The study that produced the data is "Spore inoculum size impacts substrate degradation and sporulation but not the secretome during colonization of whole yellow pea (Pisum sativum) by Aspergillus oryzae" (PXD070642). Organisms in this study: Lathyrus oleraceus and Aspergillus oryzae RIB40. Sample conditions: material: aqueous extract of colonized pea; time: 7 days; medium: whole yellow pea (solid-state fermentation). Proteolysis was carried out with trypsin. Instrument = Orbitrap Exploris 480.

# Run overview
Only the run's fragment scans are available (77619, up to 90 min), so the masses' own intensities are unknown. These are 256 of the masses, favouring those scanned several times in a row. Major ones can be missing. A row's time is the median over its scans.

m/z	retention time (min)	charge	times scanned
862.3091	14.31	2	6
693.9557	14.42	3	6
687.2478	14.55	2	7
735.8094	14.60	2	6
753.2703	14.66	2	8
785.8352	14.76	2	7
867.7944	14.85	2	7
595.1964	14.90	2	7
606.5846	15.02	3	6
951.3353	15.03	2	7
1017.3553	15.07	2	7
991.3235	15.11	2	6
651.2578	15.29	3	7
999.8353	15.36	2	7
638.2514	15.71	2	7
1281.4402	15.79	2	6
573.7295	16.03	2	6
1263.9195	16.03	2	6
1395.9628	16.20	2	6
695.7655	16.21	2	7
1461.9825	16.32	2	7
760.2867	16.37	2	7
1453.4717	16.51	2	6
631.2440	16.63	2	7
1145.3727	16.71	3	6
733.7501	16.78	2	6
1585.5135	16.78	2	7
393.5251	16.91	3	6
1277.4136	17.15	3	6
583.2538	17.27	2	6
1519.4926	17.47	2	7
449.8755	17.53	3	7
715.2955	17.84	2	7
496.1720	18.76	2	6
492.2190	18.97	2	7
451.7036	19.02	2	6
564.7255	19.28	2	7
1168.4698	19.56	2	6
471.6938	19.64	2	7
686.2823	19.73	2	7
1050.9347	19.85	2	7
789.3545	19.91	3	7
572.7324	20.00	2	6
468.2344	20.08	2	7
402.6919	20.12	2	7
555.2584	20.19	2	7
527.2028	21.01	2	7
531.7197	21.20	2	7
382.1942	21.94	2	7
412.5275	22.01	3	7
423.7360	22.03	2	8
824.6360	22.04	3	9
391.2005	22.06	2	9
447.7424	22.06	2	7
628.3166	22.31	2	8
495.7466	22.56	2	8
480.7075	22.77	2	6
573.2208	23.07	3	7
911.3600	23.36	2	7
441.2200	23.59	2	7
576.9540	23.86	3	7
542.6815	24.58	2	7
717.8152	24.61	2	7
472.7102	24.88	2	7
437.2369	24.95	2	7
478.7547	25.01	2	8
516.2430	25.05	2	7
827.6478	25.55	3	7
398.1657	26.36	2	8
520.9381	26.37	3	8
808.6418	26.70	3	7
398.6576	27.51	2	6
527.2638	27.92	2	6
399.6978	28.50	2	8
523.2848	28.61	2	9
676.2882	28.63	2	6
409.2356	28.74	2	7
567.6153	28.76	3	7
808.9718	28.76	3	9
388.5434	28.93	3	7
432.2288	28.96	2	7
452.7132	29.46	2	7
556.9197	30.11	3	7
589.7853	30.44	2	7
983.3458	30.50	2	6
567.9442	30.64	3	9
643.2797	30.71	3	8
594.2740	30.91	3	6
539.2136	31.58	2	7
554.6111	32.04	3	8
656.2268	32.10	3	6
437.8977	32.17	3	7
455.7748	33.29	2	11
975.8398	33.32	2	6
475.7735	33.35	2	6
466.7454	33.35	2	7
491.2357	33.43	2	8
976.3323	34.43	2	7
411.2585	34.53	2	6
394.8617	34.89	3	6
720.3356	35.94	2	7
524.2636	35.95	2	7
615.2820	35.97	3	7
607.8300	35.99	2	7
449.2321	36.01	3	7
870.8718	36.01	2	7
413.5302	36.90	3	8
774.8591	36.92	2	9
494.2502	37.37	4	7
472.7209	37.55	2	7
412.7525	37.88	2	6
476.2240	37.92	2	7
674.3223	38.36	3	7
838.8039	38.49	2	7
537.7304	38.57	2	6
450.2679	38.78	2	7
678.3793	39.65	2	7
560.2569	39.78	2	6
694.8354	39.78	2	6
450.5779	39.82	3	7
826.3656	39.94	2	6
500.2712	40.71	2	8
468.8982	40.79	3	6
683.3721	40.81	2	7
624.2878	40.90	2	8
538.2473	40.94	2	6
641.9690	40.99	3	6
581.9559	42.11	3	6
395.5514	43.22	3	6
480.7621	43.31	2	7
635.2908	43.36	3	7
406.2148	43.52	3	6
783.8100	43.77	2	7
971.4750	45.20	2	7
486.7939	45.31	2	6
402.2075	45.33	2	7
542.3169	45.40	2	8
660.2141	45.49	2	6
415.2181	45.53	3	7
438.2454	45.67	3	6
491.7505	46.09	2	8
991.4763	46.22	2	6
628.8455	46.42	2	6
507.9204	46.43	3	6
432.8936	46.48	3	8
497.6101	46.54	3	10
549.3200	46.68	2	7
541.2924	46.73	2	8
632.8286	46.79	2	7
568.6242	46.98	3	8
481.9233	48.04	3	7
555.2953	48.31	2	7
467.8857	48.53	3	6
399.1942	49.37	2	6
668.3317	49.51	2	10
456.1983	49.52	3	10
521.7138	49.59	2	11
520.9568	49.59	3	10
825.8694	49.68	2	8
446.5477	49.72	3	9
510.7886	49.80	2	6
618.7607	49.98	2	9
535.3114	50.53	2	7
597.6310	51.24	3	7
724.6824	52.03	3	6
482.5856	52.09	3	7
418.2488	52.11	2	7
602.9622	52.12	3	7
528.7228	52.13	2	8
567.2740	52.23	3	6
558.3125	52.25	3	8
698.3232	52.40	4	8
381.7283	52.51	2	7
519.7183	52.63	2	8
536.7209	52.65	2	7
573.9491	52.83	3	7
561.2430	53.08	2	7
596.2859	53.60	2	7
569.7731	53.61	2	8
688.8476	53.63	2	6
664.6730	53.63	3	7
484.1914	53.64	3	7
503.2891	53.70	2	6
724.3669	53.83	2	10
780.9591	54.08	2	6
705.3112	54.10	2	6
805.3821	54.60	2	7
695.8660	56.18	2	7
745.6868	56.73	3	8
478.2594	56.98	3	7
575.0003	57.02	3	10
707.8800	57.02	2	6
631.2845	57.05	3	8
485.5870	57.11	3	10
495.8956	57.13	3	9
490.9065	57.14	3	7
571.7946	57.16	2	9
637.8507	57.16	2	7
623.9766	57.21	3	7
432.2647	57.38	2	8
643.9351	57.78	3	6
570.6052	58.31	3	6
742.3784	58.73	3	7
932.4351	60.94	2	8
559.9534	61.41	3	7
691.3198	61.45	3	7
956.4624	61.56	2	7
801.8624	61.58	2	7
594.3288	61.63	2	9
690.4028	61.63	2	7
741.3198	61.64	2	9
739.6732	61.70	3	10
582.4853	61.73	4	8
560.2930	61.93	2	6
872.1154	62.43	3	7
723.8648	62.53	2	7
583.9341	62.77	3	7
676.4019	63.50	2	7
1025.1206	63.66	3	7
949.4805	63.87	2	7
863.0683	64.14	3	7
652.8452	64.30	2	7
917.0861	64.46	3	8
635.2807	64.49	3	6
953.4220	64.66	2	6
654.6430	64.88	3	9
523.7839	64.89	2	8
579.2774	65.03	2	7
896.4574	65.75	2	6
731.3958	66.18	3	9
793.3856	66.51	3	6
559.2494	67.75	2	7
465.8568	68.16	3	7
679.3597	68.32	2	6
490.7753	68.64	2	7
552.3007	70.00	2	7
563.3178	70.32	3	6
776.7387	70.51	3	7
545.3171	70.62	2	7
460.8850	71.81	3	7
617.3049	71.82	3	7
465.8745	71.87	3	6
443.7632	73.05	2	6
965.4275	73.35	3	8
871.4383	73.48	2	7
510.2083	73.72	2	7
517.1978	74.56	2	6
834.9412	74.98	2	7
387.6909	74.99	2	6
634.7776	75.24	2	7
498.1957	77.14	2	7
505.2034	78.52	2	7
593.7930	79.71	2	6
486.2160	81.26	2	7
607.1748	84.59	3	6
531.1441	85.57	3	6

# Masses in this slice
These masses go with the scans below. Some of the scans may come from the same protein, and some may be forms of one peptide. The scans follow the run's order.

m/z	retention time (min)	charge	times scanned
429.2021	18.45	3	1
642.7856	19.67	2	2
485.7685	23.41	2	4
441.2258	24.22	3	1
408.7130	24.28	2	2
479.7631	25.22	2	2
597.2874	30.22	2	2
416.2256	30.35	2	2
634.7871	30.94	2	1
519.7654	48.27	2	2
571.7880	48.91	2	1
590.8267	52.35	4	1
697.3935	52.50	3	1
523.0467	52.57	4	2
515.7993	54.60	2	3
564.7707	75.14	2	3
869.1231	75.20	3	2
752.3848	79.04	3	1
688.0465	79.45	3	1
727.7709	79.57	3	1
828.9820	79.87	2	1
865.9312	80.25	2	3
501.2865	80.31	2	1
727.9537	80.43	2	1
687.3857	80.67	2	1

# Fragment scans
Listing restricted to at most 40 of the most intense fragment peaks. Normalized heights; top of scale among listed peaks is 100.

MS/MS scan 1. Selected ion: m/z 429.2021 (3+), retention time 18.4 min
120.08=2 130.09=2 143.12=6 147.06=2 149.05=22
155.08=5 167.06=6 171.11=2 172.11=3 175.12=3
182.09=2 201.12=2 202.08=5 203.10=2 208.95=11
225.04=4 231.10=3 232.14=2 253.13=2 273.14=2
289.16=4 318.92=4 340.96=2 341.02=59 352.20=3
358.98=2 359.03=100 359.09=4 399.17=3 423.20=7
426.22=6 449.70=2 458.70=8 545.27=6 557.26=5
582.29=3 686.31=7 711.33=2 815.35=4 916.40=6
Peak assignments:
ion	m/z
y1	175.12
y2	289.16
y3	426.22
y4	557.26
y5	686.31
y6	815.35
y7	916.40
y7²⁺	458.70
y6-H2O²⁺	399.17
y7-H2O²⁺	449.70
b2-H2O	182.09
b3-H2O	253.13
b4-H2O	352.20
b6-H2O	582.29
b7-H2O	711.33
a2	172.11
parent-H2O³⁺	423.20
Possible identities: {"QAAVTEEMHNR": "very high"}
Source protein: 5-methyltetrahydropteroyltriglutamate--homocysteine S-methyltransferase (AO090023000837, Q2UGH7)

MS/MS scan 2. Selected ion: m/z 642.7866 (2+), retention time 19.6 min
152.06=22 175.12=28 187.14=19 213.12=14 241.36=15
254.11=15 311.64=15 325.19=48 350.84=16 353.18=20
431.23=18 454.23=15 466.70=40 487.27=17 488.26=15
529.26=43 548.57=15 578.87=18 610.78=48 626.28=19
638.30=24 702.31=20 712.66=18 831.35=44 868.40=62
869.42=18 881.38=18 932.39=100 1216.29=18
Peak assignments:
ion	m/z
y1	175.12
y5	702.31
y6	831.35
y7	932.39
y7²⁺	466.70
b3	254.11
b4	353.18
b5	454.23
y5-CH4SO	638.30
y7-CH4SO	868.40
a4	325.19
parent-CH4SO²⁺	610.78
Possible identities: {"(pyro)-QAAVTEEM(ox)HNR": "very high"}
Source protein: 5-methyltetrahydropteroyltriglutamate--homocysteine S-methyltransferase (AO090023000837, Q2UGH7)

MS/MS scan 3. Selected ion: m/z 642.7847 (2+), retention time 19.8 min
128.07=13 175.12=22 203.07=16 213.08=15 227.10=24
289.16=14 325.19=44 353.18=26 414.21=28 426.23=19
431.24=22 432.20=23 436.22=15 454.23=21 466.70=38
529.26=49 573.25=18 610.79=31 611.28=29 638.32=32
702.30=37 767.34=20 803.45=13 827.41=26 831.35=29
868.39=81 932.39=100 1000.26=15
The same precursor as scan 2 and at about the same time. Recurring here: that scan's b4, b5, y1, y5, y6, y7 and y7²⁺.
Peak assignments:
ion	m/z
y1	175.12
y2	289.16
y3	426.23
y4	573.25
y5	702.30
y6	831.35
y7	932.39
y7²⁺	466.70
b4	353.18
b5	454.23
y6-CH4SO	767.34
y7-CH4SO	868.39
b5-H2O	436.22
a4	325.19
parent-CH4SO²⁺	610.79
Possible identities: {"(pyro)-QAAVTEEM(ox)HNR": "very high"}
Source protein: 5-methyltetrahydropteroyltriglutamate--homocysteine S-methyltransferase (AO090023000837, Q2UGH7)

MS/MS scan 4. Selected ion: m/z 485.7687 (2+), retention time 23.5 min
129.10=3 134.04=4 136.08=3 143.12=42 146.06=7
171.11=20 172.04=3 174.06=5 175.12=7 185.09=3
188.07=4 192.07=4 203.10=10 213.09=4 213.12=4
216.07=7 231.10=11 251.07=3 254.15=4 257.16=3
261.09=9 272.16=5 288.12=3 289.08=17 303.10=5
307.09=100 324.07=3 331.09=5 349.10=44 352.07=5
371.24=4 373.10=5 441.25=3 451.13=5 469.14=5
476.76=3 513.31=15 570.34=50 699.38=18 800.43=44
Peak assignments:
ion	m/z
y1	175.12
y5	513.31
y5²⁺	257.16
y6	570.34
y7	699.38
y8	800.43
b2	171.11
b3	272.16
y9-H2O²⁺	441.25
b3-H2O	254.15
a2	143.12
parent-H2O²⁺	476.76
int TE-CO	203.10
int TE-H2O	213.09
int TE	231.10
Possible identities: {"AVTEGPAAVR": "very high"}
Source protein: 5-methyltetrahydropteroyltriglutamate--homocysteine S-methyltransferase (AO090023000837, Q2UGH7)

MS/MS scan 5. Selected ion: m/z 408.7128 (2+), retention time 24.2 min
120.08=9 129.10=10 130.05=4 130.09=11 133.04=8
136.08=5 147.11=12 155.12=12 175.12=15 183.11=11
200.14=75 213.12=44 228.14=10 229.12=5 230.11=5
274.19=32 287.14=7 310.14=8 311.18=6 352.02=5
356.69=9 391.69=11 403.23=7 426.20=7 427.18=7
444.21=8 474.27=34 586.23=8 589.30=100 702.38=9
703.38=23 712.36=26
Peak assignments:
ion	m/z
y1	175.12
y2	274.19
y3	403.23
y4	474.27
y5	589.30
y6	702.38
b2	228.14
y4-NH3²⁺	229.12
a2	200.14
Possible identities: {"NLDAEVR": "very high"}
Source protein: 5-methyltetrahydropteroyltriglutamate--homocysteine S-methyltransferase (AO090023000837, Q2UGH7)

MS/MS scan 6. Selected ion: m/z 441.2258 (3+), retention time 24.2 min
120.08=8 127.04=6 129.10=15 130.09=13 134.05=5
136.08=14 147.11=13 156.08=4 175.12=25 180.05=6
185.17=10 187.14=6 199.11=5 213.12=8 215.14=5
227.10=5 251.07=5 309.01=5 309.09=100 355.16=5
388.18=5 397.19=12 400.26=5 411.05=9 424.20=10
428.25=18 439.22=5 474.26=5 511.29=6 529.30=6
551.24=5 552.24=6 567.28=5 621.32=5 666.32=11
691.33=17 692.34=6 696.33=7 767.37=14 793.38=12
Peak assignments:
ion	m/z
y1	147.11
y3	439.22
y4	567.28
y6	793.38
y6²⁺	397.19
b4	428.25
b5	529.30
y1-H2O	129.10
y1-NH3	130.09
y6-H2O²⁺	388.18
b5-H2O	511.29
a4	400.26
int PEQ	355.16
imm Y	136.08
Possible identities: {"KGEITPEQYEK": "very high"}
Source protein: 5-methyltetrahydropteroyltriglutamate--homocysteine S-methyltransferase (AO090023000837, Q2UGH7)

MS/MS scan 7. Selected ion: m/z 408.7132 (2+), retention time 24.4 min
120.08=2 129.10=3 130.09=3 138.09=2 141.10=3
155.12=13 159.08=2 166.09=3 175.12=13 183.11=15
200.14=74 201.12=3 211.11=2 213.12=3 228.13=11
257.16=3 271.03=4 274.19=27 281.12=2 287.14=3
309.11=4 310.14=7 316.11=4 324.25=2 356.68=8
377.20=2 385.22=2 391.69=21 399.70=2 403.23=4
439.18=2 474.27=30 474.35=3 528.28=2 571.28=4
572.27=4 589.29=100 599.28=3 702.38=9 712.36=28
Same precursor as scan 5 and at about the same time. The peaks in common include that scan's b2, y1, y2, y3, y4, y5 and y6.
Peak assignments:
ion	m/z
y1	175.12
y2	274.19
y3	403.23
y4	474.27
y5	589.29
y6	702.38
b2	228.13
y2-NH3	257.16
y3-H2O	385.22
y5-H2O	571.28
y5-NH3	572.27
b2-NH3	211.11
a2	200.14
parent-H2O²⁺	399.70
int DAE	316.11
Possible identities: {"NLDAEVR": "very high"}
Source protein: 5-methyltetrahydropteroyltriglutamate--homocysteine S-methyltransferase (AO090023000837, Q2UGH7)

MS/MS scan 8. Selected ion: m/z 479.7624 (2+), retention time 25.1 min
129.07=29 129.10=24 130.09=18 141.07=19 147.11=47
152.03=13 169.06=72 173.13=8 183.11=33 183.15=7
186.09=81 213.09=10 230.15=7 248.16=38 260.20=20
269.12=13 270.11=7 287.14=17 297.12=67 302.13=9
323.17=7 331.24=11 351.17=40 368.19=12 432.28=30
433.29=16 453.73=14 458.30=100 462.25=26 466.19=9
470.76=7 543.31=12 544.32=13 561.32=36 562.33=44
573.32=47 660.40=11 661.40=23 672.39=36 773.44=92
Peak assignments:
ion	m/z
y1	147.11
y2	248.16
y4	458.30
y5	573.32
y6	672.39
y7	773.44
b2	186.09
b3	287.14
y1-H2O	129.10
y1-NH3	130.09
y2-H2O	230.15
b2-NH3	169.06
b3-H2O	269.12
b3-NH3	270.11
b4-H2O	368.19
parent-H2O²⁺	470.76
int DP	213.09
Possible identities: {"GQTVDPITK": "very high"}
Source protein: 5-methyltetrahydropteroyltriglutamate--homocysteine S-methyltransferase (AO090023000837, Q2UGH7)

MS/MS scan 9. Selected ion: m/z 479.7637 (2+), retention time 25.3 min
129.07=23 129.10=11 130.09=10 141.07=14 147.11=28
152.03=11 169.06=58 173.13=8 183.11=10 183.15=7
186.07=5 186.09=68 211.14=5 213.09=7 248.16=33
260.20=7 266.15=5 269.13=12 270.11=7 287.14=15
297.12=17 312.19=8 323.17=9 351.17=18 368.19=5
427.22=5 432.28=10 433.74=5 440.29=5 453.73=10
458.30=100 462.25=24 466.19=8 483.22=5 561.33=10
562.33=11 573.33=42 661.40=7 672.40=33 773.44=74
The same precursor as scan 8 and at about the same time. The peaks in common include scan 8's b2, b3, y1, y2, y4, y5, y6 and y7.
Peak assignments:
ion	m/z
y1	147.11
y2	248.16
y4	458.30
y5	573.33
y6	672.40
y7	773.44
b2	186.09
b3	287.14
y1-H2O	129.10
y1-NH3	130.09
y4-H2O	440.29
b2-NH3	169.06
b3-H2O	269.13
b3-NH3	270.11
b4-H2O	368.19
b5-H2O	483.22
int PI-CO	183.15
int PI	211.14
int DP	213.09
int PIT	312.19
Possible identities: {"GQTVDPITK": "very high"}
Source protein: 5-methyltetrahydropteroyltriglutamate--homocysteine S-methyltransferase (AO090023000837, Q2UGH7)

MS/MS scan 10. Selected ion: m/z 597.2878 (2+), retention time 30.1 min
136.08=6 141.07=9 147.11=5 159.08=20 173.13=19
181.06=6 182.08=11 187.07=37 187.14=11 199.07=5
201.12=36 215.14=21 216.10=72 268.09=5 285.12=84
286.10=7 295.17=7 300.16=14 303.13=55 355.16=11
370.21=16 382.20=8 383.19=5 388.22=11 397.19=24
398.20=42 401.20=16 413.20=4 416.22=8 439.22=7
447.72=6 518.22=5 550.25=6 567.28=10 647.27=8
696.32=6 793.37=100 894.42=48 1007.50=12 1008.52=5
Against scan 6, the neutral mass is about 128.09 Da lighter. Shared peaks include scan 6's y1, y3, y4, y6 and y6²⁺. Moved by the same mass: that scan's b4 to 300.16 (b3 here), b5 to 401.20 (b4 here).
Peak assignments:
ion	m/z
y1	147.11
y3	439.22
y4	567.28
y5	696.32
y6	793.37
y6²⁺	397.19
y7	894.42
y7²⁺	447.72
y8	1007.50
b2	187.07
b3	300.16
b4	401.20
y4-NH3	550.25
b4-H2O	383.19
a2	159.08
int IT-CO	187.14
int IT	215.14
int PEQ	355.16
int PEQY	518.22
imm Y	136.08
Possible identities: {"GEITPEQYEK": "very high"}
Source protein: 5-methyltetrahydropteroyltriglutamate--homocysteine S-methyltransferase (AO090023000837, Q2UGH7)

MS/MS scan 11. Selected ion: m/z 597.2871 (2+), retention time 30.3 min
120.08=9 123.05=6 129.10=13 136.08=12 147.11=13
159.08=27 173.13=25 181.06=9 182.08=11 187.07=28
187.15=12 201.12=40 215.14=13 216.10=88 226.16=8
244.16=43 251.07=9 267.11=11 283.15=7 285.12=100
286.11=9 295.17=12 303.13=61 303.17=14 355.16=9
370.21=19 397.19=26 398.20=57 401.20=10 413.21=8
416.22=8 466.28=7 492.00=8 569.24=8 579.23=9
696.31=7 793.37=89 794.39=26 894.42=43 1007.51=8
The same precursor as scan 10 and at about the same time. Recurring here: that scan's b2, b4, y1, y5, y6, y6²⁺, y7 and y8.
Peak assignments:
ion	m/z
y1	147.11
y5	696.31
y6	793.37
y6²⁺	397.19
y7	894.42
y8	1007.51
b2	187.07
b4	401.20
y1-H2O	129.10
a2	159.08
int PEQ	355.16
imm Y	136.08
Possible identities: {"GEITPEQYEK": "very high"}
Source protein: 5-methyltetrahydropteroyltriglutamate--homocysteine S-methyltransferase (AO090023000837, Q2UGH7)

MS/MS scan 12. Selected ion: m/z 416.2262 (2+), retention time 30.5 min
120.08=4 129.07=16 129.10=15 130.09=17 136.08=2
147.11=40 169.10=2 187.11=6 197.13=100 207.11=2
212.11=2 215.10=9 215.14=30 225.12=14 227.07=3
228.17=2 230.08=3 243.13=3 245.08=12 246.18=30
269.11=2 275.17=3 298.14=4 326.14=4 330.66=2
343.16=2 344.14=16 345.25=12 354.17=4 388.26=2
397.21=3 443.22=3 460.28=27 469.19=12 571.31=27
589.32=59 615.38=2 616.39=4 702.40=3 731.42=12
Peak assignments:
ion	m/z
y1	147.11
y2	246.18
y3	345.25
y4	460.28
y5	589.32
y6	702.40
b2	243.13
y1-H2O	129.10
y1-NH3	130.09
y2-H2O	228.17
y5-H2O	571.31
b2-H2O	225.12
b3-H2O	354.17
b4-H2O	469.19
a2	215.14
int DV-CO	187.11
int DV	215.10
int ED-H2O	227.07
int ED	245.08
int EDV-H2O	326.14
int EDV	344.14
int EDVV	443.22
Possible identities: {"EIEDVVK": "very high"}
Source protein: 5-methyltetrahydropteroyltriglutamate--homocysteine S-methyltransferase (AO090023000837, Q2UGH7)

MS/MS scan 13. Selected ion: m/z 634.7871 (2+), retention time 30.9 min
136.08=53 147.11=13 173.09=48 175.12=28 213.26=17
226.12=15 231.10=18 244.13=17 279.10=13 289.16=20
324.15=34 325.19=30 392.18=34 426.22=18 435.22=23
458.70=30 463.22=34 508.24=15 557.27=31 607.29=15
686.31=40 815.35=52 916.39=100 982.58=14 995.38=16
Relative to scan 3, this peptide measures about 16.00 Da lighter. Shared peaks include that scan's y1, y2 and y3. Shifted by that mass, divided by the ion's charge: that scan's y4 to 557.27, y5 to 686.31, y6 to 815.35, y7 to 916.39, y7²⁺ to 458.70.
Peak assignments:
ion	m/z
y1	175.12
y2	289.16
y3	426.22
y4	557.27
y5	686.31
y6	815.35
y7	916.39
y7²⁺	458.70
y8²⁺	508.24
a3	226.12
int TE	231.10
Possible identities: {"(pyro)-QAAVTEEMHNR": "very high"}
Source protein: 5-methyltetrahydropteroyltriglutamate--homocysteine S-methyltransferase (AO090023000837, Q2UGH7)

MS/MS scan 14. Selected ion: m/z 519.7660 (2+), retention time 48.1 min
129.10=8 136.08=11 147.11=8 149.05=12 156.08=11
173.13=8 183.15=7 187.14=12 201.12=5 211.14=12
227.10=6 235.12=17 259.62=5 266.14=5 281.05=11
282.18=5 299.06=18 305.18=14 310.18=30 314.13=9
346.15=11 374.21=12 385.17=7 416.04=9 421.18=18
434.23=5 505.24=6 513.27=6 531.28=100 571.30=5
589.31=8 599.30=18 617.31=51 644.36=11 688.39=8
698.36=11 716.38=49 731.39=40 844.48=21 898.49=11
Peak assignments:
ion	m/z
y1	156.08
y4	505.24
a2	187.14
imm Y	136.08
Possible identities: {"LTGYVFTTH": "low"}
Source protein: 5-methyltetrahydropteroyltriglutamate--homocysteine S-methyltransferase (AO090023000837, Q2UGH7), if the peptide is right

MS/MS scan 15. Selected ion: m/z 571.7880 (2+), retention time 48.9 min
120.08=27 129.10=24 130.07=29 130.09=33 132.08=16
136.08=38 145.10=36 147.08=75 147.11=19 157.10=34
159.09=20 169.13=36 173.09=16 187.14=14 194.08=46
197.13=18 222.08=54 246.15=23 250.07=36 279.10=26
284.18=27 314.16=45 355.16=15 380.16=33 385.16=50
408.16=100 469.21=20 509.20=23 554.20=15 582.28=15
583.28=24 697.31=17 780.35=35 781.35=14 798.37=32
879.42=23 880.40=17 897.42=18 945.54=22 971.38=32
Peak assignments:
ion	m/z
y2	147.08
y3	246.15
b4	469.21
b5	582.28
b6	697.31
b7	798.37
b8	897.42
b7-H2O	780.35
b7-NH3	781.35
b8-H2O	879.42
b8-NH3	880.40
int PEQLD	583.28
Possible identities: {"NPEQLDTVVGA": "very high"}
Source protein: 5-methyltetrahydropteroyltriglutamate--homocysteine S-methyltransferase (AO090023000837, Q2UGH7)

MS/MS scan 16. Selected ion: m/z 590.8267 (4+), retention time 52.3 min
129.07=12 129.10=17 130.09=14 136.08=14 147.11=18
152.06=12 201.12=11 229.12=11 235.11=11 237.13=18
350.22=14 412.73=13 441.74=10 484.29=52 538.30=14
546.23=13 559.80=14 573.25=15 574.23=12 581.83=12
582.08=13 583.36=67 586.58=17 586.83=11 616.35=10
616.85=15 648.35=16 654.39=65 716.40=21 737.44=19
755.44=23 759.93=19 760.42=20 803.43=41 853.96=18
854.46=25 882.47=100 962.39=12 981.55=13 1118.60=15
Peak assignments:
ion	m/z
y1	147.11
y6	648.35
y8	882.47
y8²⁺	441.74
y9	981.55
y10	1118.60
y10²⁺	559.80
y11²⁺	616.35
y13²⁺	716.40
y14²⁺	759.93
y15²⁺	803.43
y16²⁺	853.96
b4	484.29
b5	583.36
b6	654.39
b7	755.44
y1-H2O	129.10
y1-NH3	130.09
b7-H2O	737.44
b8-H2O²⁺	412.73
parent-NH3⁴⁺	586.58
int SL	201.12
int HV	237.13
int LHV	350.22
parent-NH3⁴⁺ iso1	586.83
y11²⁺ iso1	616.85
y16²⁺ iso1	854.46
Possible identities: {"DRVIVATSSSLLHVPHTLASEK": "very high"}
Source protein: 5-methyltetrahydropteroyltriglutamate--homocysteine S-methyltransferase (AO090023000837, Q2UGH7)

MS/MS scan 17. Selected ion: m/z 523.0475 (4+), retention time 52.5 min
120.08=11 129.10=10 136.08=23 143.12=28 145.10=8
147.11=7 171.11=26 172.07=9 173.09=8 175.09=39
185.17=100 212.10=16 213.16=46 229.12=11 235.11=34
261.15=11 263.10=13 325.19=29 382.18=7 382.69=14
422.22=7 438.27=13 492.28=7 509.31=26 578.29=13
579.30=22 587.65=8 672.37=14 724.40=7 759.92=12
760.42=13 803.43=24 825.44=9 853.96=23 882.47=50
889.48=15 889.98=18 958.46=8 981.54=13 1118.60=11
Compared with scan 16, the neutral mass is about 271.12 Da lighter. Shared peaks include scan 16's y1, y8, y9, y10, y14²⁺, y15²⁺ and y16²⁺.
Peak assignments:
ion	m/z
y1	147.11
y8	882.47
y9	981.54
y10	1118.60
y14²⁺	759.92
y15²⁺	803.43
y16²⁺	853.96
y17²⁺	889.48
b2	213.16
y1-H2O	129.10
y3-H2O²⁺	173.09
a2	185.17
int VA-CO	143.12
int VA	171.11
y14²⁺ iso1	760.42
y17²⁺ iso1	889.98
Possible identities: {"VIVATSSSLLHVPHTLASEK": "high"}
Source protein: 5-methyltetrahydropteroyltriglutamate--homocysteine S-methyltransferase (AO090023000837, Q2UGH7)

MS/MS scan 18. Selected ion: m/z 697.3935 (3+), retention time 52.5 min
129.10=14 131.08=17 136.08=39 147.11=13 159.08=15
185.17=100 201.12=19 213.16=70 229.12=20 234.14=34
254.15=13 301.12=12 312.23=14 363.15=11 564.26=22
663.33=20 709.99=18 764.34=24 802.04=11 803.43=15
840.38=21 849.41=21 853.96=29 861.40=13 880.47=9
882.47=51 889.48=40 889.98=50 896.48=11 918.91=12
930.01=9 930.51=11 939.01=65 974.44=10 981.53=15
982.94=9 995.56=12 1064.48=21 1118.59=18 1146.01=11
Peak assignments:
ion	m/z
y1	147.11
y8	882.47
y9	981.53
y10	1118.59
y15²⁺	803.43
y16²⁺	853.96
y17²⁺	889.48
y18²⁺	939.01
y19²⁺	995.56
b2	213.16
b3	312.23
y1-H2O	129.10
y17-H2O²⁺	880.47
y18-H2O²⁺	930.01
a2	185.17
int AS-CO	131.08
int AS	159.08
int SL	201.12
y17²⁺ iso1	889.98
y18-H2O²⁺ iso1	930.51
Possible identities: {"VIVATSSSLLHVPHTLASEK via the M+1 peak": "high"}
Source protein: 5-methyltetrahydropteroyltriglutamate--homocysteine S-methyltransferase (AO090023000837, Q2UGH7)

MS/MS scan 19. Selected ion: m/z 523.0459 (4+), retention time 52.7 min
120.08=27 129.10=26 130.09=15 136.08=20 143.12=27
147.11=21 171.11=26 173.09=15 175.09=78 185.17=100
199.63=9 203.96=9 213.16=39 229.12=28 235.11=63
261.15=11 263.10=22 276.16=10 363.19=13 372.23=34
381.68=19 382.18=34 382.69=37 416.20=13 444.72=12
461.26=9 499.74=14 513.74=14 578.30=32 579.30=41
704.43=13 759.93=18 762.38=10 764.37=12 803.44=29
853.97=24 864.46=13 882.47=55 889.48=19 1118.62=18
The same precursor as scan 17 and at about the same time. Recurring here: that scan's b2, y1, y8, y14²⁺, y15²⁺, y16²⁺ and y17²⁺.
Peak assignments:
ion	m/z
y1	147.11
y2	276.16
y3	363.19
y8	882.47
y14²⁺	759.93
y15²⁺	803.44
y16²⁺	853.97
y17²⁺	889.48
b2	213.16
y1-H2O	129.10
y1-NH3	130.09
y3-H2O²⁺	173.09
y8-H2O	864.46
a2	185.17
Possible identities: {"VIVATSSSLLHVPHTLASEK": "high"}
Source protein: 5-methyltetrahydropteroyltriglutamate--homocysteine S-methyltransferase (AO090023000837, Q2UGH7)

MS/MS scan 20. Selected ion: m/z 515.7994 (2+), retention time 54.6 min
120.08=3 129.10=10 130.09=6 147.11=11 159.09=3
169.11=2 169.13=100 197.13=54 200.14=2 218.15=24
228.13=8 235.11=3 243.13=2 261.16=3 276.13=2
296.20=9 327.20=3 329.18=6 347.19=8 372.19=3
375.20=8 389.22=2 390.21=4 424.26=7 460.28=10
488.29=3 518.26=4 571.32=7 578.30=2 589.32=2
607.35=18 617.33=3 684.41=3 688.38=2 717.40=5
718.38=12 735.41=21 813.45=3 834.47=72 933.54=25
Peak assignments:
ion	m/z
y1	147.11
y2	218.15
y3	347.19
y4	460.28
y5	607.35
y6	735.41
y7	834.47
y8	933.54
b2	197.13
b3	296.20
b4	424.26
b5	571.32
b6	684.41
b7	813.45
y1-H2O	129.10
y1-NH3	130.09
y2-H2O	200.14
y3-H2O	329.18
y6-H2O	717.40
y6-NH3	718.38
a2	169.13
int VQ	228.13
int LE	243.13
int FL	261.16
int QF	276.13
int VVQ	327.20
int FLE-H2O	372.19
int VQF	375.20
int QFL	389.22
int FLE	390.21
int VQFL	488.29
int QFLE	518.26
imm F	120.08
Possible identities: {"PVVQFLEAK": "very high"}
Source protein: 5-methyltetrahydropteroyltriglutamate--homocysteine S-methyltransferase (AO090023000837, Q2UGH7)

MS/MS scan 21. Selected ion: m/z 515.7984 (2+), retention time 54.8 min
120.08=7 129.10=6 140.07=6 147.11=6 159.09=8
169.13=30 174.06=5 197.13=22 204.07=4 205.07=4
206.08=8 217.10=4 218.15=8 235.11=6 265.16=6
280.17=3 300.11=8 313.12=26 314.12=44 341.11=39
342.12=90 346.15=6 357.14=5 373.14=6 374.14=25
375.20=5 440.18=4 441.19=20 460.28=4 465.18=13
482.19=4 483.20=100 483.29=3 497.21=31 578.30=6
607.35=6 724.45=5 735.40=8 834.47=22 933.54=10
Same precursor as scan 20 and at about the same time. The peaks in common include that scan's b2, y1, y2, y4, y5, y6, y7 and y8.
Peak assignments:
ion	m/z
y1	147.11
y2	218.15
y4	460.28
y5	607.35
y6	735.40
y7	834.47
y8	933.54
b2	197.13
y1-H2O	129.10
a2	169.13
imm F	120.08
Possible identities: {"PVVQFLEAK": "very high"}
Source protein: 5-methyltetrahydropteroyltriglutamate--homocysteine S-methyltransferase (AO090023000837, Q2UGH7)

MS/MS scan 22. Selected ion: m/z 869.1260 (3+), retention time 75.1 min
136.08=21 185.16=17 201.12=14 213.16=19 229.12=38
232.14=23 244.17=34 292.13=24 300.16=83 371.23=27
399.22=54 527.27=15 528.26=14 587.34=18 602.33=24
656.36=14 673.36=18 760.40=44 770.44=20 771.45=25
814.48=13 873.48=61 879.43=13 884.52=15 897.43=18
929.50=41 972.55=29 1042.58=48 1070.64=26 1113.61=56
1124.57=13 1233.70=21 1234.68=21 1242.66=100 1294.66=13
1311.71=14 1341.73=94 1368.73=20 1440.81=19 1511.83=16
Peak assignments:
ion	m/z
y2	232.14
y6	602.33
y7	673.36
y8	760.40
y9	873.48
y10	972.55
y13	1311.71
y13²⁺	656.36
y14	1368.73
b8	897.43
b11	1124.57
b13	1294.66
b8-H2O	879.43
int VLSA	371.23
Possible identities: {"NPEQLDTVVGALGPNQVLSAGVVDGR": "high"}
Source protein: 5-methyltetrahydropteroyltriglutamate--homocysteine S-methyltransferase (AO090023000837, Q2UGH7)

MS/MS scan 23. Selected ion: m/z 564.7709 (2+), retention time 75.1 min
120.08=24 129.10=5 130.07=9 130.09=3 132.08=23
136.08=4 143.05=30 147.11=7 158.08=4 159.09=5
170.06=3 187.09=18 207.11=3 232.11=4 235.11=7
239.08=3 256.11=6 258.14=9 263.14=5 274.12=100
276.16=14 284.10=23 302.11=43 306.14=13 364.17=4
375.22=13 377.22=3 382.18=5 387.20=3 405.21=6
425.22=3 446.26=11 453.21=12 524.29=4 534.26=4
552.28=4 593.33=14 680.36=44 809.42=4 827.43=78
Peak assignments:
ion	m/z
y1	147.11
y2	276.16
y3	375.22
y4	446.26
y5	593.33
y6	680.36
y7	827.43
b2	302.11
y1-H2O	129.10
y1-NH3	130.09
y2-H2O	258.14
y7-H2O	809.42
y7-H2O²⁺	405.21
b2-H2O	284.10
a2	274.12
int FS-CO	207.11
int FS	235.11
int SFA	306.14
int FSF-H2O	364.17
int FSF	382.18
int FSFA	453.21
imm F	120.08
imm W	159.09
Possible identities: {"DWFSFAVEK": "very high"}
Source protein: 5-methyltetrahydropteroyltriglutamate--homocysteine S-methyltransferase (AO090023000837, Q2UGH7)

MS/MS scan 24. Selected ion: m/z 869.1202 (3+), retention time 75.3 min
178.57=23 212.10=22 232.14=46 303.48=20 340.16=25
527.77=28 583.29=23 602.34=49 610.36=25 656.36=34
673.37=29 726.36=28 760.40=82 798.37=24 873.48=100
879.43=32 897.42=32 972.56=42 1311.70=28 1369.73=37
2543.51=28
The same precursor as scan 22 and at about the same time. Shared peaks include that scan's y2, y6, y7, y8, y9, y10, y13 and y13²⁺.
Peak assignments:
ion	m/z
y2	232.14
y6	602.34
y7	673.37
y8	760.40
y9	873.48
y10	972.56
y13	1311.70
y13²⁺	656.36
b2	212.10
b7	798.37
b8	897.42
b8-H2O	879.43
int PNQ	340.16
Possible identities: {"NPEQLDTVVGALGPNQVLSAGVVDGR": "high"}
Source protein: 5-methyltetrahydropteroyltriglutamate--homocysteine S-methyltransferase (AO090023000837, Q2UGH7)

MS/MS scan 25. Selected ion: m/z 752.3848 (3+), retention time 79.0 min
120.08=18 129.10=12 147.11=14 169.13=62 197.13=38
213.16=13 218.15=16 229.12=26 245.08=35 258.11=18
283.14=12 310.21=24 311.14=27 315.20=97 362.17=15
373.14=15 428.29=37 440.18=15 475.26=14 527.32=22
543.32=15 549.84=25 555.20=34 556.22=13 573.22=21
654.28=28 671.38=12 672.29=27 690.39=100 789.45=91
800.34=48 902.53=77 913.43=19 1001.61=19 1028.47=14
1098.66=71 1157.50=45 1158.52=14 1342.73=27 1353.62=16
Peak assignments:
ion	m/z
y1	147.11
y2	218.15
y3	315.20
y4	428.29
y5	543.32
y6	690.39
y7	789.45
y8	902.53
y9	1001.61
y10	1098.66
y10²⁺	549.84
y12	1342.73
b3	258.11
b6	573.22
b7	672.29
b8	800.34
b9	913.43
b10	1028.47
b11	1157.50
b13	1353.62
y1-H2O	129.10
b4-H2O	311.14
b5-H2O	440.18
b6-H2O	555.20
b7-H2O	654.28
int PV-CO	169.13
int PV	197.13
int VL	213.16
int ID	229.12
int ED	245.08
int PVL	310.21
int VFD	362.17
int GAED	373.14
int LVFD	475.26
imm F	120.08
Possible identities: {"EAGAEDVQIDEPVLVFDLPAK": "very high"}
Source protein: 5-methyltetrahydropteroyltriglutamate--homocysteine S-methyltransferase (AO090023000837, Q2UGH7)

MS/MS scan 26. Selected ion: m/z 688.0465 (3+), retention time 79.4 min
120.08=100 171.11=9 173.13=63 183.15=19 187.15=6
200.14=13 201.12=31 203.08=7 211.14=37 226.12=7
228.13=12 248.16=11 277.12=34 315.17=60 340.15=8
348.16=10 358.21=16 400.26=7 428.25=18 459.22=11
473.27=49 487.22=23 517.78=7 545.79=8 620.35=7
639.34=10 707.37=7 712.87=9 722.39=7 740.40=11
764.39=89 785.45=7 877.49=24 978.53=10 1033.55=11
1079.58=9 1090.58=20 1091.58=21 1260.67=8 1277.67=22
Peak assignments:
ion	m/z
y2	248.16
y4	473.27
y6	707.37
y7	764.39
y9	978.53
y10	1079.58
y12	1277.67
y12²⁺	639.34
y13²⁺	712.87
b2	201.12
b3	315.17
b4	428.25
b7	785.45
y3-H2O	358.21
y4-H2O²⁺	228.13
a2	173.13
a4	400.26
int IG	171.11
int LP-CO	183.15
int LP	211.14
int PQ	226.12
imm F	120.08
Possible identities: {"SINLPLFPTTTIGSFPQTK": "very high"}
Source protein: 5-methyltetrahydropteroyltriglutamate--homocysteine S-methyltransferase (AO090023000837, Q2UGH7)

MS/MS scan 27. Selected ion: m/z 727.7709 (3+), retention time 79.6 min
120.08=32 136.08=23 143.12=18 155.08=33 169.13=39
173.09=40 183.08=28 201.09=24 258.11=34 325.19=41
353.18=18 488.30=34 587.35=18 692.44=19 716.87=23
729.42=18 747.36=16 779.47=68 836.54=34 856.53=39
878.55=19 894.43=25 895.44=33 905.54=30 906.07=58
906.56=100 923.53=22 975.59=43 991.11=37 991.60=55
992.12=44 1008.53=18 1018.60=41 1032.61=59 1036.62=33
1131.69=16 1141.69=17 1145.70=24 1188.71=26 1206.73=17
Peak assignments:
ion	m/z
y6	692.44
y7	779.47
y8	878.55
y9	975.59
y9²⁺	488.30
y10	1032.61
y11	1145.70
y16²⁺	856.53
y17²⁺	906.07
y19²⁺	991.11
b2	201.09
b3	258.11
b9	923.53
b10	1036.62
b12	1206.73
b2-H2O	183.08
b4-H2O	353.18
b9-H2O	905.54
b10-H2O	1018.60
b11-H2O	1131.69
b12-H2O	1188.71
a2	173.09
int GP	155.08
imm F	120.08
Possible identities: {"EAGIVTRPVILGPVSFLTLAK": "very high"}
Source protein: 5-methyltetrahydropteroyltriglutamate--homocysteine S-methyltransferase (AO090023000837, Q2UGH7)

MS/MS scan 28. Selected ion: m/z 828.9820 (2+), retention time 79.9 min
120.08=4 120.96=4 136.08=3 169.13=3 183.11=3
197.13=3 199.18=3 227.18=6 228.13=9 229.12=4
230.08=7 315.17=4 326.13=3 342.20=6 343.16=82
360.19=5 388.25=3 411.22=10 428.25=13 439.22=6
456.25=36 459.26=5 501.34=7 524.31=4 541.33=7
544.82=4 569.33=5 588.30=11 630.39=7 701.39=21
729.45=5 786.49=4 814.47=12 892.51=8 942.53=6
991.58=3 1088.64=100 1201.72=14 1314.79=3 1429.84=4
Peak assignments:
ion	m/z
y3	388.25
y4	501.34
y5	630.39
y6	729.45
y7	892.51
y8	991.58
y9	1088.64
y9²⁺	544.82
y10	1201.72
y11	1314.79
y12	1429.84
b2	228.13
b3	343.16
b4	456.25
b5	569.33
b3-NH3	326.13
b4-NH3	439.22
a3	315.17
a4	428.25
a5	541.33
int PV-CO	169.13
int PV	197.13
int LL-CO	199.18
int LL	227.18
int DL	229.12
int ND	230.08
int DLL	342.20
int PVY	360.19
int PVYV	459.26
int PVYVE	588.30
int PVYVEL	701.39
imm Y	136.08
Possible identities: {"INDLLPVYVELLQK": "very high"}
Source protein: 5-methyltetrahydropteroyltriglutamate--homocysteine S-methyltransferase (AO090023000837, Q2UGH7)

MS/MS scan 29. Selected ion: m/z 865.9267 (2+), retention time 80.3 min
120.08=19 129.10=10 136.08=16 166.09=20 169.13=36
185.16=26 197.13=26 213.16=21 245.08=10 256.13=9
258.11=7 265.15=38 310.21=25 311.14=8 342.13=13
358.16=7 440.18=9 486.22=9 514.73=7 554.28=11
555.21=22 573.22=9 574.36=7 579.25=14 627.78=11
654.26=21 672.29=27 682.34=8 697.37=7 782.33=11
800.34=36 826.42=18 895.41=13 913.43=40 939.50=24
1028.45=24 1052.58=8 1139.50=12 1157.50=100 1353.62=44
Compared with scan 25, this peptide measures about 524.29 Da lighter. Shared peaks include scan 25's b3, b6, b7, b8, b9, b10, b11 and b13. Shifted by that mass: that scan's y6 to 166.09 (y1 here), y7 to 265.15 (y2 here), y10 to 574.36 (y5 here).
Peak assignments:
ion	m/z
y1	166.09
y2	265.15
y5	574.36
b3	258.11
b6	573.22
b7	672.29
b8	800.34
b9	913.43
b10	1028.45
b11	1157.50
b13	1353.62
b4-H2O	311.14
b5-H2O	440.18
b6-H2O	555.21
b8-H2O	782.33
b9-H2O	895.41
b11-H2O	1139.50
int PV-CO	169.13
int VL-CO	185.16
int PV	197.13
int VL	213.16
int ED	245.08
int PVL	310.21
int DEP	342.13
int IDE	358.16
int QIDE	486.22
imm F	120.08
Possible identities: {"EAGAEDVQIDEPVLVF": "very high"}
Source protein: 5-methyltetrahydropteroyltriglutamate--homocysteine S-methyltransferase (AO090023000837, Q2UGH7)

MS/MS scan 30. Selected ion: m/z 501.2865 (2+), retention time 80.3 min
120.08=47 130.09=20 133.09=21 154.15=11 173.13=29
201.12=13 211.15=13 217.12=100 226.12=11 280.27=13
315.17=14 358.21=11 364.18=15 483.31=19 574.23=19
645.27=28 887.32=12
Against scan 26, this peptide measures about 1060.56 Da lighter. The peaks in common include that scan's b2 and b3. Moved by the same mass: that scan's y12 to 217.12 (y2 here).
Peak assignments:
ion	m/z
y2	217.12
y3	364.18
b2	201.12
b3	315.17
a2	173.13
int LP	211.15
int PLF	358.21
imm F	120.08
Possible identities: {"SINLPLFPT": "very high"}
Source protein: 5-methyltetrahydropteroyltriglutamate--homocysteine S-methyltransferase (AO090023000837, Q2UGH7)

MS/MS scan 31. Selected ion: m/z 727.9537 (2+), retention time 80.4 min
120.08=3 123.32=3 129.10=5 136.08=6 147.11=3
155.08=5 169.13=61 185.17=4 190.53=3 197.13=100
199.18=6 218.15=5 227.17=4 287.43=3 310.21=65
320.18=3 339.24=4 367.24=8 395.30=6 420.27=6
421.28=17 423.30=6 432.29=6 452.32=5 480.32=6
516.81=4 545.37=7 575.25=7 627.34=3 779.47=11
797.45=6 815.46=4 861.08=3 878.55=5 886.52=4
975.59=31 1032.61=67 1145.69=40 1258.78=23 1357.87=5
Relative to scan 27, the neutral mass is about 726.40 Da lighter. Shared peaks include that scan's y7, y8, y9, y10 and y11. Moved by the same mass: that scan's b9 to 197.13 (b2 here), b12 to 480.32 (b5 here).
Peak assignments:
ion	m/z
y1	147.11
y2	218.15
y4	432.29
y5	545.37
y7	779.47
y8	878.55
y9	975.59
y10	1032.61
y10²⁺	516.81
y11	1145.69
y12	1258.78
b2	197.13
b3	310.21
b4	423.30
b5	480.32
y1-H2O	129.10
a2	169.13
a4	395.30
a5	452.32
int GP	155.08
int IL-CO	199.18
int IL	227.17
int LGPV	367.24
imm F	120.08
Possible identities: {"PVILGPVSFLTLAK": "very high"}
Source protein: 5-methyltetrahydropteroyltriglutamate--homocysteine S-methyltransferase (AO090023000837, Q2UGH7)

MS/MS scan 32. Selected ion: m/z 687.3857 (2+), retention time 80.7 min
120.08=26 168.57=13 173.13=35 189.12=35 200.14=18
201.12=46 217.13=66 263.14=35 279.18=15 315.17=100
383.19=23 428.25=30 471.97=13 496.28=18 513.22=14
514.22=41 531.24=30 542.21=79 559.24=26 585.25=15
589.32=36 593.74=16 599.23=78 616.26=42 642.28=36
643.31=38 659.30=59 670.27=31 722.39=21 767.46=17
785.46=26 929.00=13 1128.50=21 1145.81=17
Against scan 30, this peptide measures about 372.20 Da heavier. Recurring here: that scan's b2 and b3. Moved by the same mass: scan 30's y2 to 589.32 (y6 here).
Peak assignments:
ion	m/z
y2	189.12
y6	589.32
b2	201.12
b3	315.17
b4	428.25
b7	785.46
a2	173.13
imm F	120.08
Possible identities: {"SINLPLFPTTTIG": "high"}
Source protein: 5-methyltetrahydropteroyltriglutamate--homocysteine S-methyltransferase (AO090023000837, Q2UGH7)

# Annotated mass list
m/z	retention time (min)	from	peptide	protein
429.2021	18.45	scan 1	QAAVTEEMHNR	5-methyltetrahydropteroyltriglutamate--homocysteine S-methyltransferase (Q2UGH7)
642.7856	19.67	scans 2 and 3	(pyro)-QAAVTEEM(ox)HNR	5-methyltetrahydropteroyltriglutamate--homocysteine S-methyltransferase (Q2UGH7)
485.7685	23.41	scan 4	AVTEGPAAVR	5-methyltetrahydropteroyltriglutamate--homocysteine S-methyltransferase (Q2UGH7)
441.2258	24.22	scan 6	KGEITPEQYEK	5-methyltetrahydropteroyltriglutamate--homocysteine S-methyltransferase (Q2UGH7)
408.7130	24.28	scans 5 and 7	NLDAEVR	5-methyltetrahydropteroyltriglutamate--homocysteine S-methyltransferase (Q2UGH7)
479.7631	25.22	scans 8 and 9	GQTVDPITK	5-methyltetrahydropteroyltriglutamate--homocysteine S-methyltransferase (Q2UGH7)
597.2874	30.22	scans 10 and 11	GEITPEQYEK	5-methyltetrahydropteroyltriglutamate--homocysteine S-methyltransferase (Q2UGH7)
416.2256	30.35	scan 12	EIEDVVK	5-methyltetrahydropteroyltriglutamate--homocysteine S-methyltransferase (Q2UGH7)
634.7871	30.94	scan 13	(pyro)-QAAVTEEMHNR	5-methyltetrahydropteroyltriglutamate--homocysteine S-methyltransferase (Q2UGH7)
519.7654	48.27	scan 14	LTGYVFTTH (only a guess)	5-methyltetrahydropteroyltriglutamate--homocysteine S-methyltransferase (Q2UGH7), if the peptide is right
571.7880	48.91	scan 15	NPEQLDTVVGA	5-methyltetrahydropteroyltriglutamate--homocysteine S-methyltransferase (Q2UGH7)
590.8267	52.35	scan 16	DRVIVATSSSLLHVPHTLASEK	5-methyltetrahydropteroyltriglutamate--homocysteine S-methyltransferase (Q2UGH7)
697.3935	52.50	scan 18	VIVATSSSLLHVPHTLASEK via the M+1 peak	5-methyltetrahydropteroyltriglutamate--homocysteine S-methyltransferase (Q2UGH7)
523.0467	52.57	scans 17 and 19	VIVATSSSLLHVPHTLASEK	5-methyltetrahydropteroyltriglutamate--homocysteine S-methyltransferase (Q2UGH7)
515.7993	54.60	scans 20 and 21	PVVQFLEAK	5-methyltetrahydropteroyltriglutamate--homocysteine S-methyltransferase (Q2UGH7)
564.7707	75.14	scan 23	DWFSFAVEK	5-methyltetrahydropteroyltriglutamate--homocysteine S-methyltransferase (Q2UGH7)
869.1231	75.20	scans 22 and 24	NPEQLDTVVGALGPNQVLSAGVVDGR	5-methyltetrahydropteroyltriglutamate--homocysteine S-methyltransferase (Q2UGH7)
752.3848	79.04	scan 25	EAGAEDVQIDEPVLVFDLPAK	5-methyltetrahydropteroyltriglutamate--homocysteine S-methyltransferase (Q2UGH7)
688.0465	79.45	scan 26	SINLPLFPTTTIGSFPQTK	5-methyltetrahydropteroyltriglutamate--homocysteine S-methyltransferase (Q2UGH7)
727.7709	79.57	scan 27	EAGIVTRPVILGPVSFLTLAK	5-methyltetrahydropteroyltriglutamate--homocysteine S-methyltransferase (Q2UGH7)
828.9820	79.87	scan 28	INDLLPVYVELLQK	5-methyltetrahydropteroyltriglutamate--homocysteine S-methyltransferase (Q2UGH7)
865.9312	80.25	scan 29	EAGAEDVQIDEPVLVF	5-methyltetrahydropteroyltriglutamate--homocysteine S-methyltransferase (Q2UGH7)
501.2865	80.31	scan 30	SINLPLFPT	5-methyltetrahydropteroyltriglutamate--homocysteine S-methyltransferase (Q2UGH7)
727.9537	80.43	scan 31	PVILGPVSFLTLAK	5-methyltetrahydropteroyltriglutamate--homocysteine S-methyltransferase (Q2UGH7)
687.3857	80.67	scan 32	SINLPLFPTTTIG	5-methyltetrahydropteroyltriglutamate--homocysteine S-methyltransferase (Q2UGH7)

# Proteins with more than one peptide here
- Scans 1, 2, 3, 4, 5, 6, 7, 8, 9, 10, 11, 12, 13, 15, 16, 17, 18, 19, 20, 21, 22, 23, 24, 25, 26, 27, 28, 29, 30, 31 and 32: 21 peptides of 5-methyltetrahydropteroyltriglutamate--homocysteine S-methyltransferase (AO090023000837, Q2UGH7). These scans cover residues 148-177, 181-203, 206-226, 280-305, 329-366, 376-385, 413-423, 437-455, 466-476 and 481-487 of its 774 residues. Scan 14 may belong here too.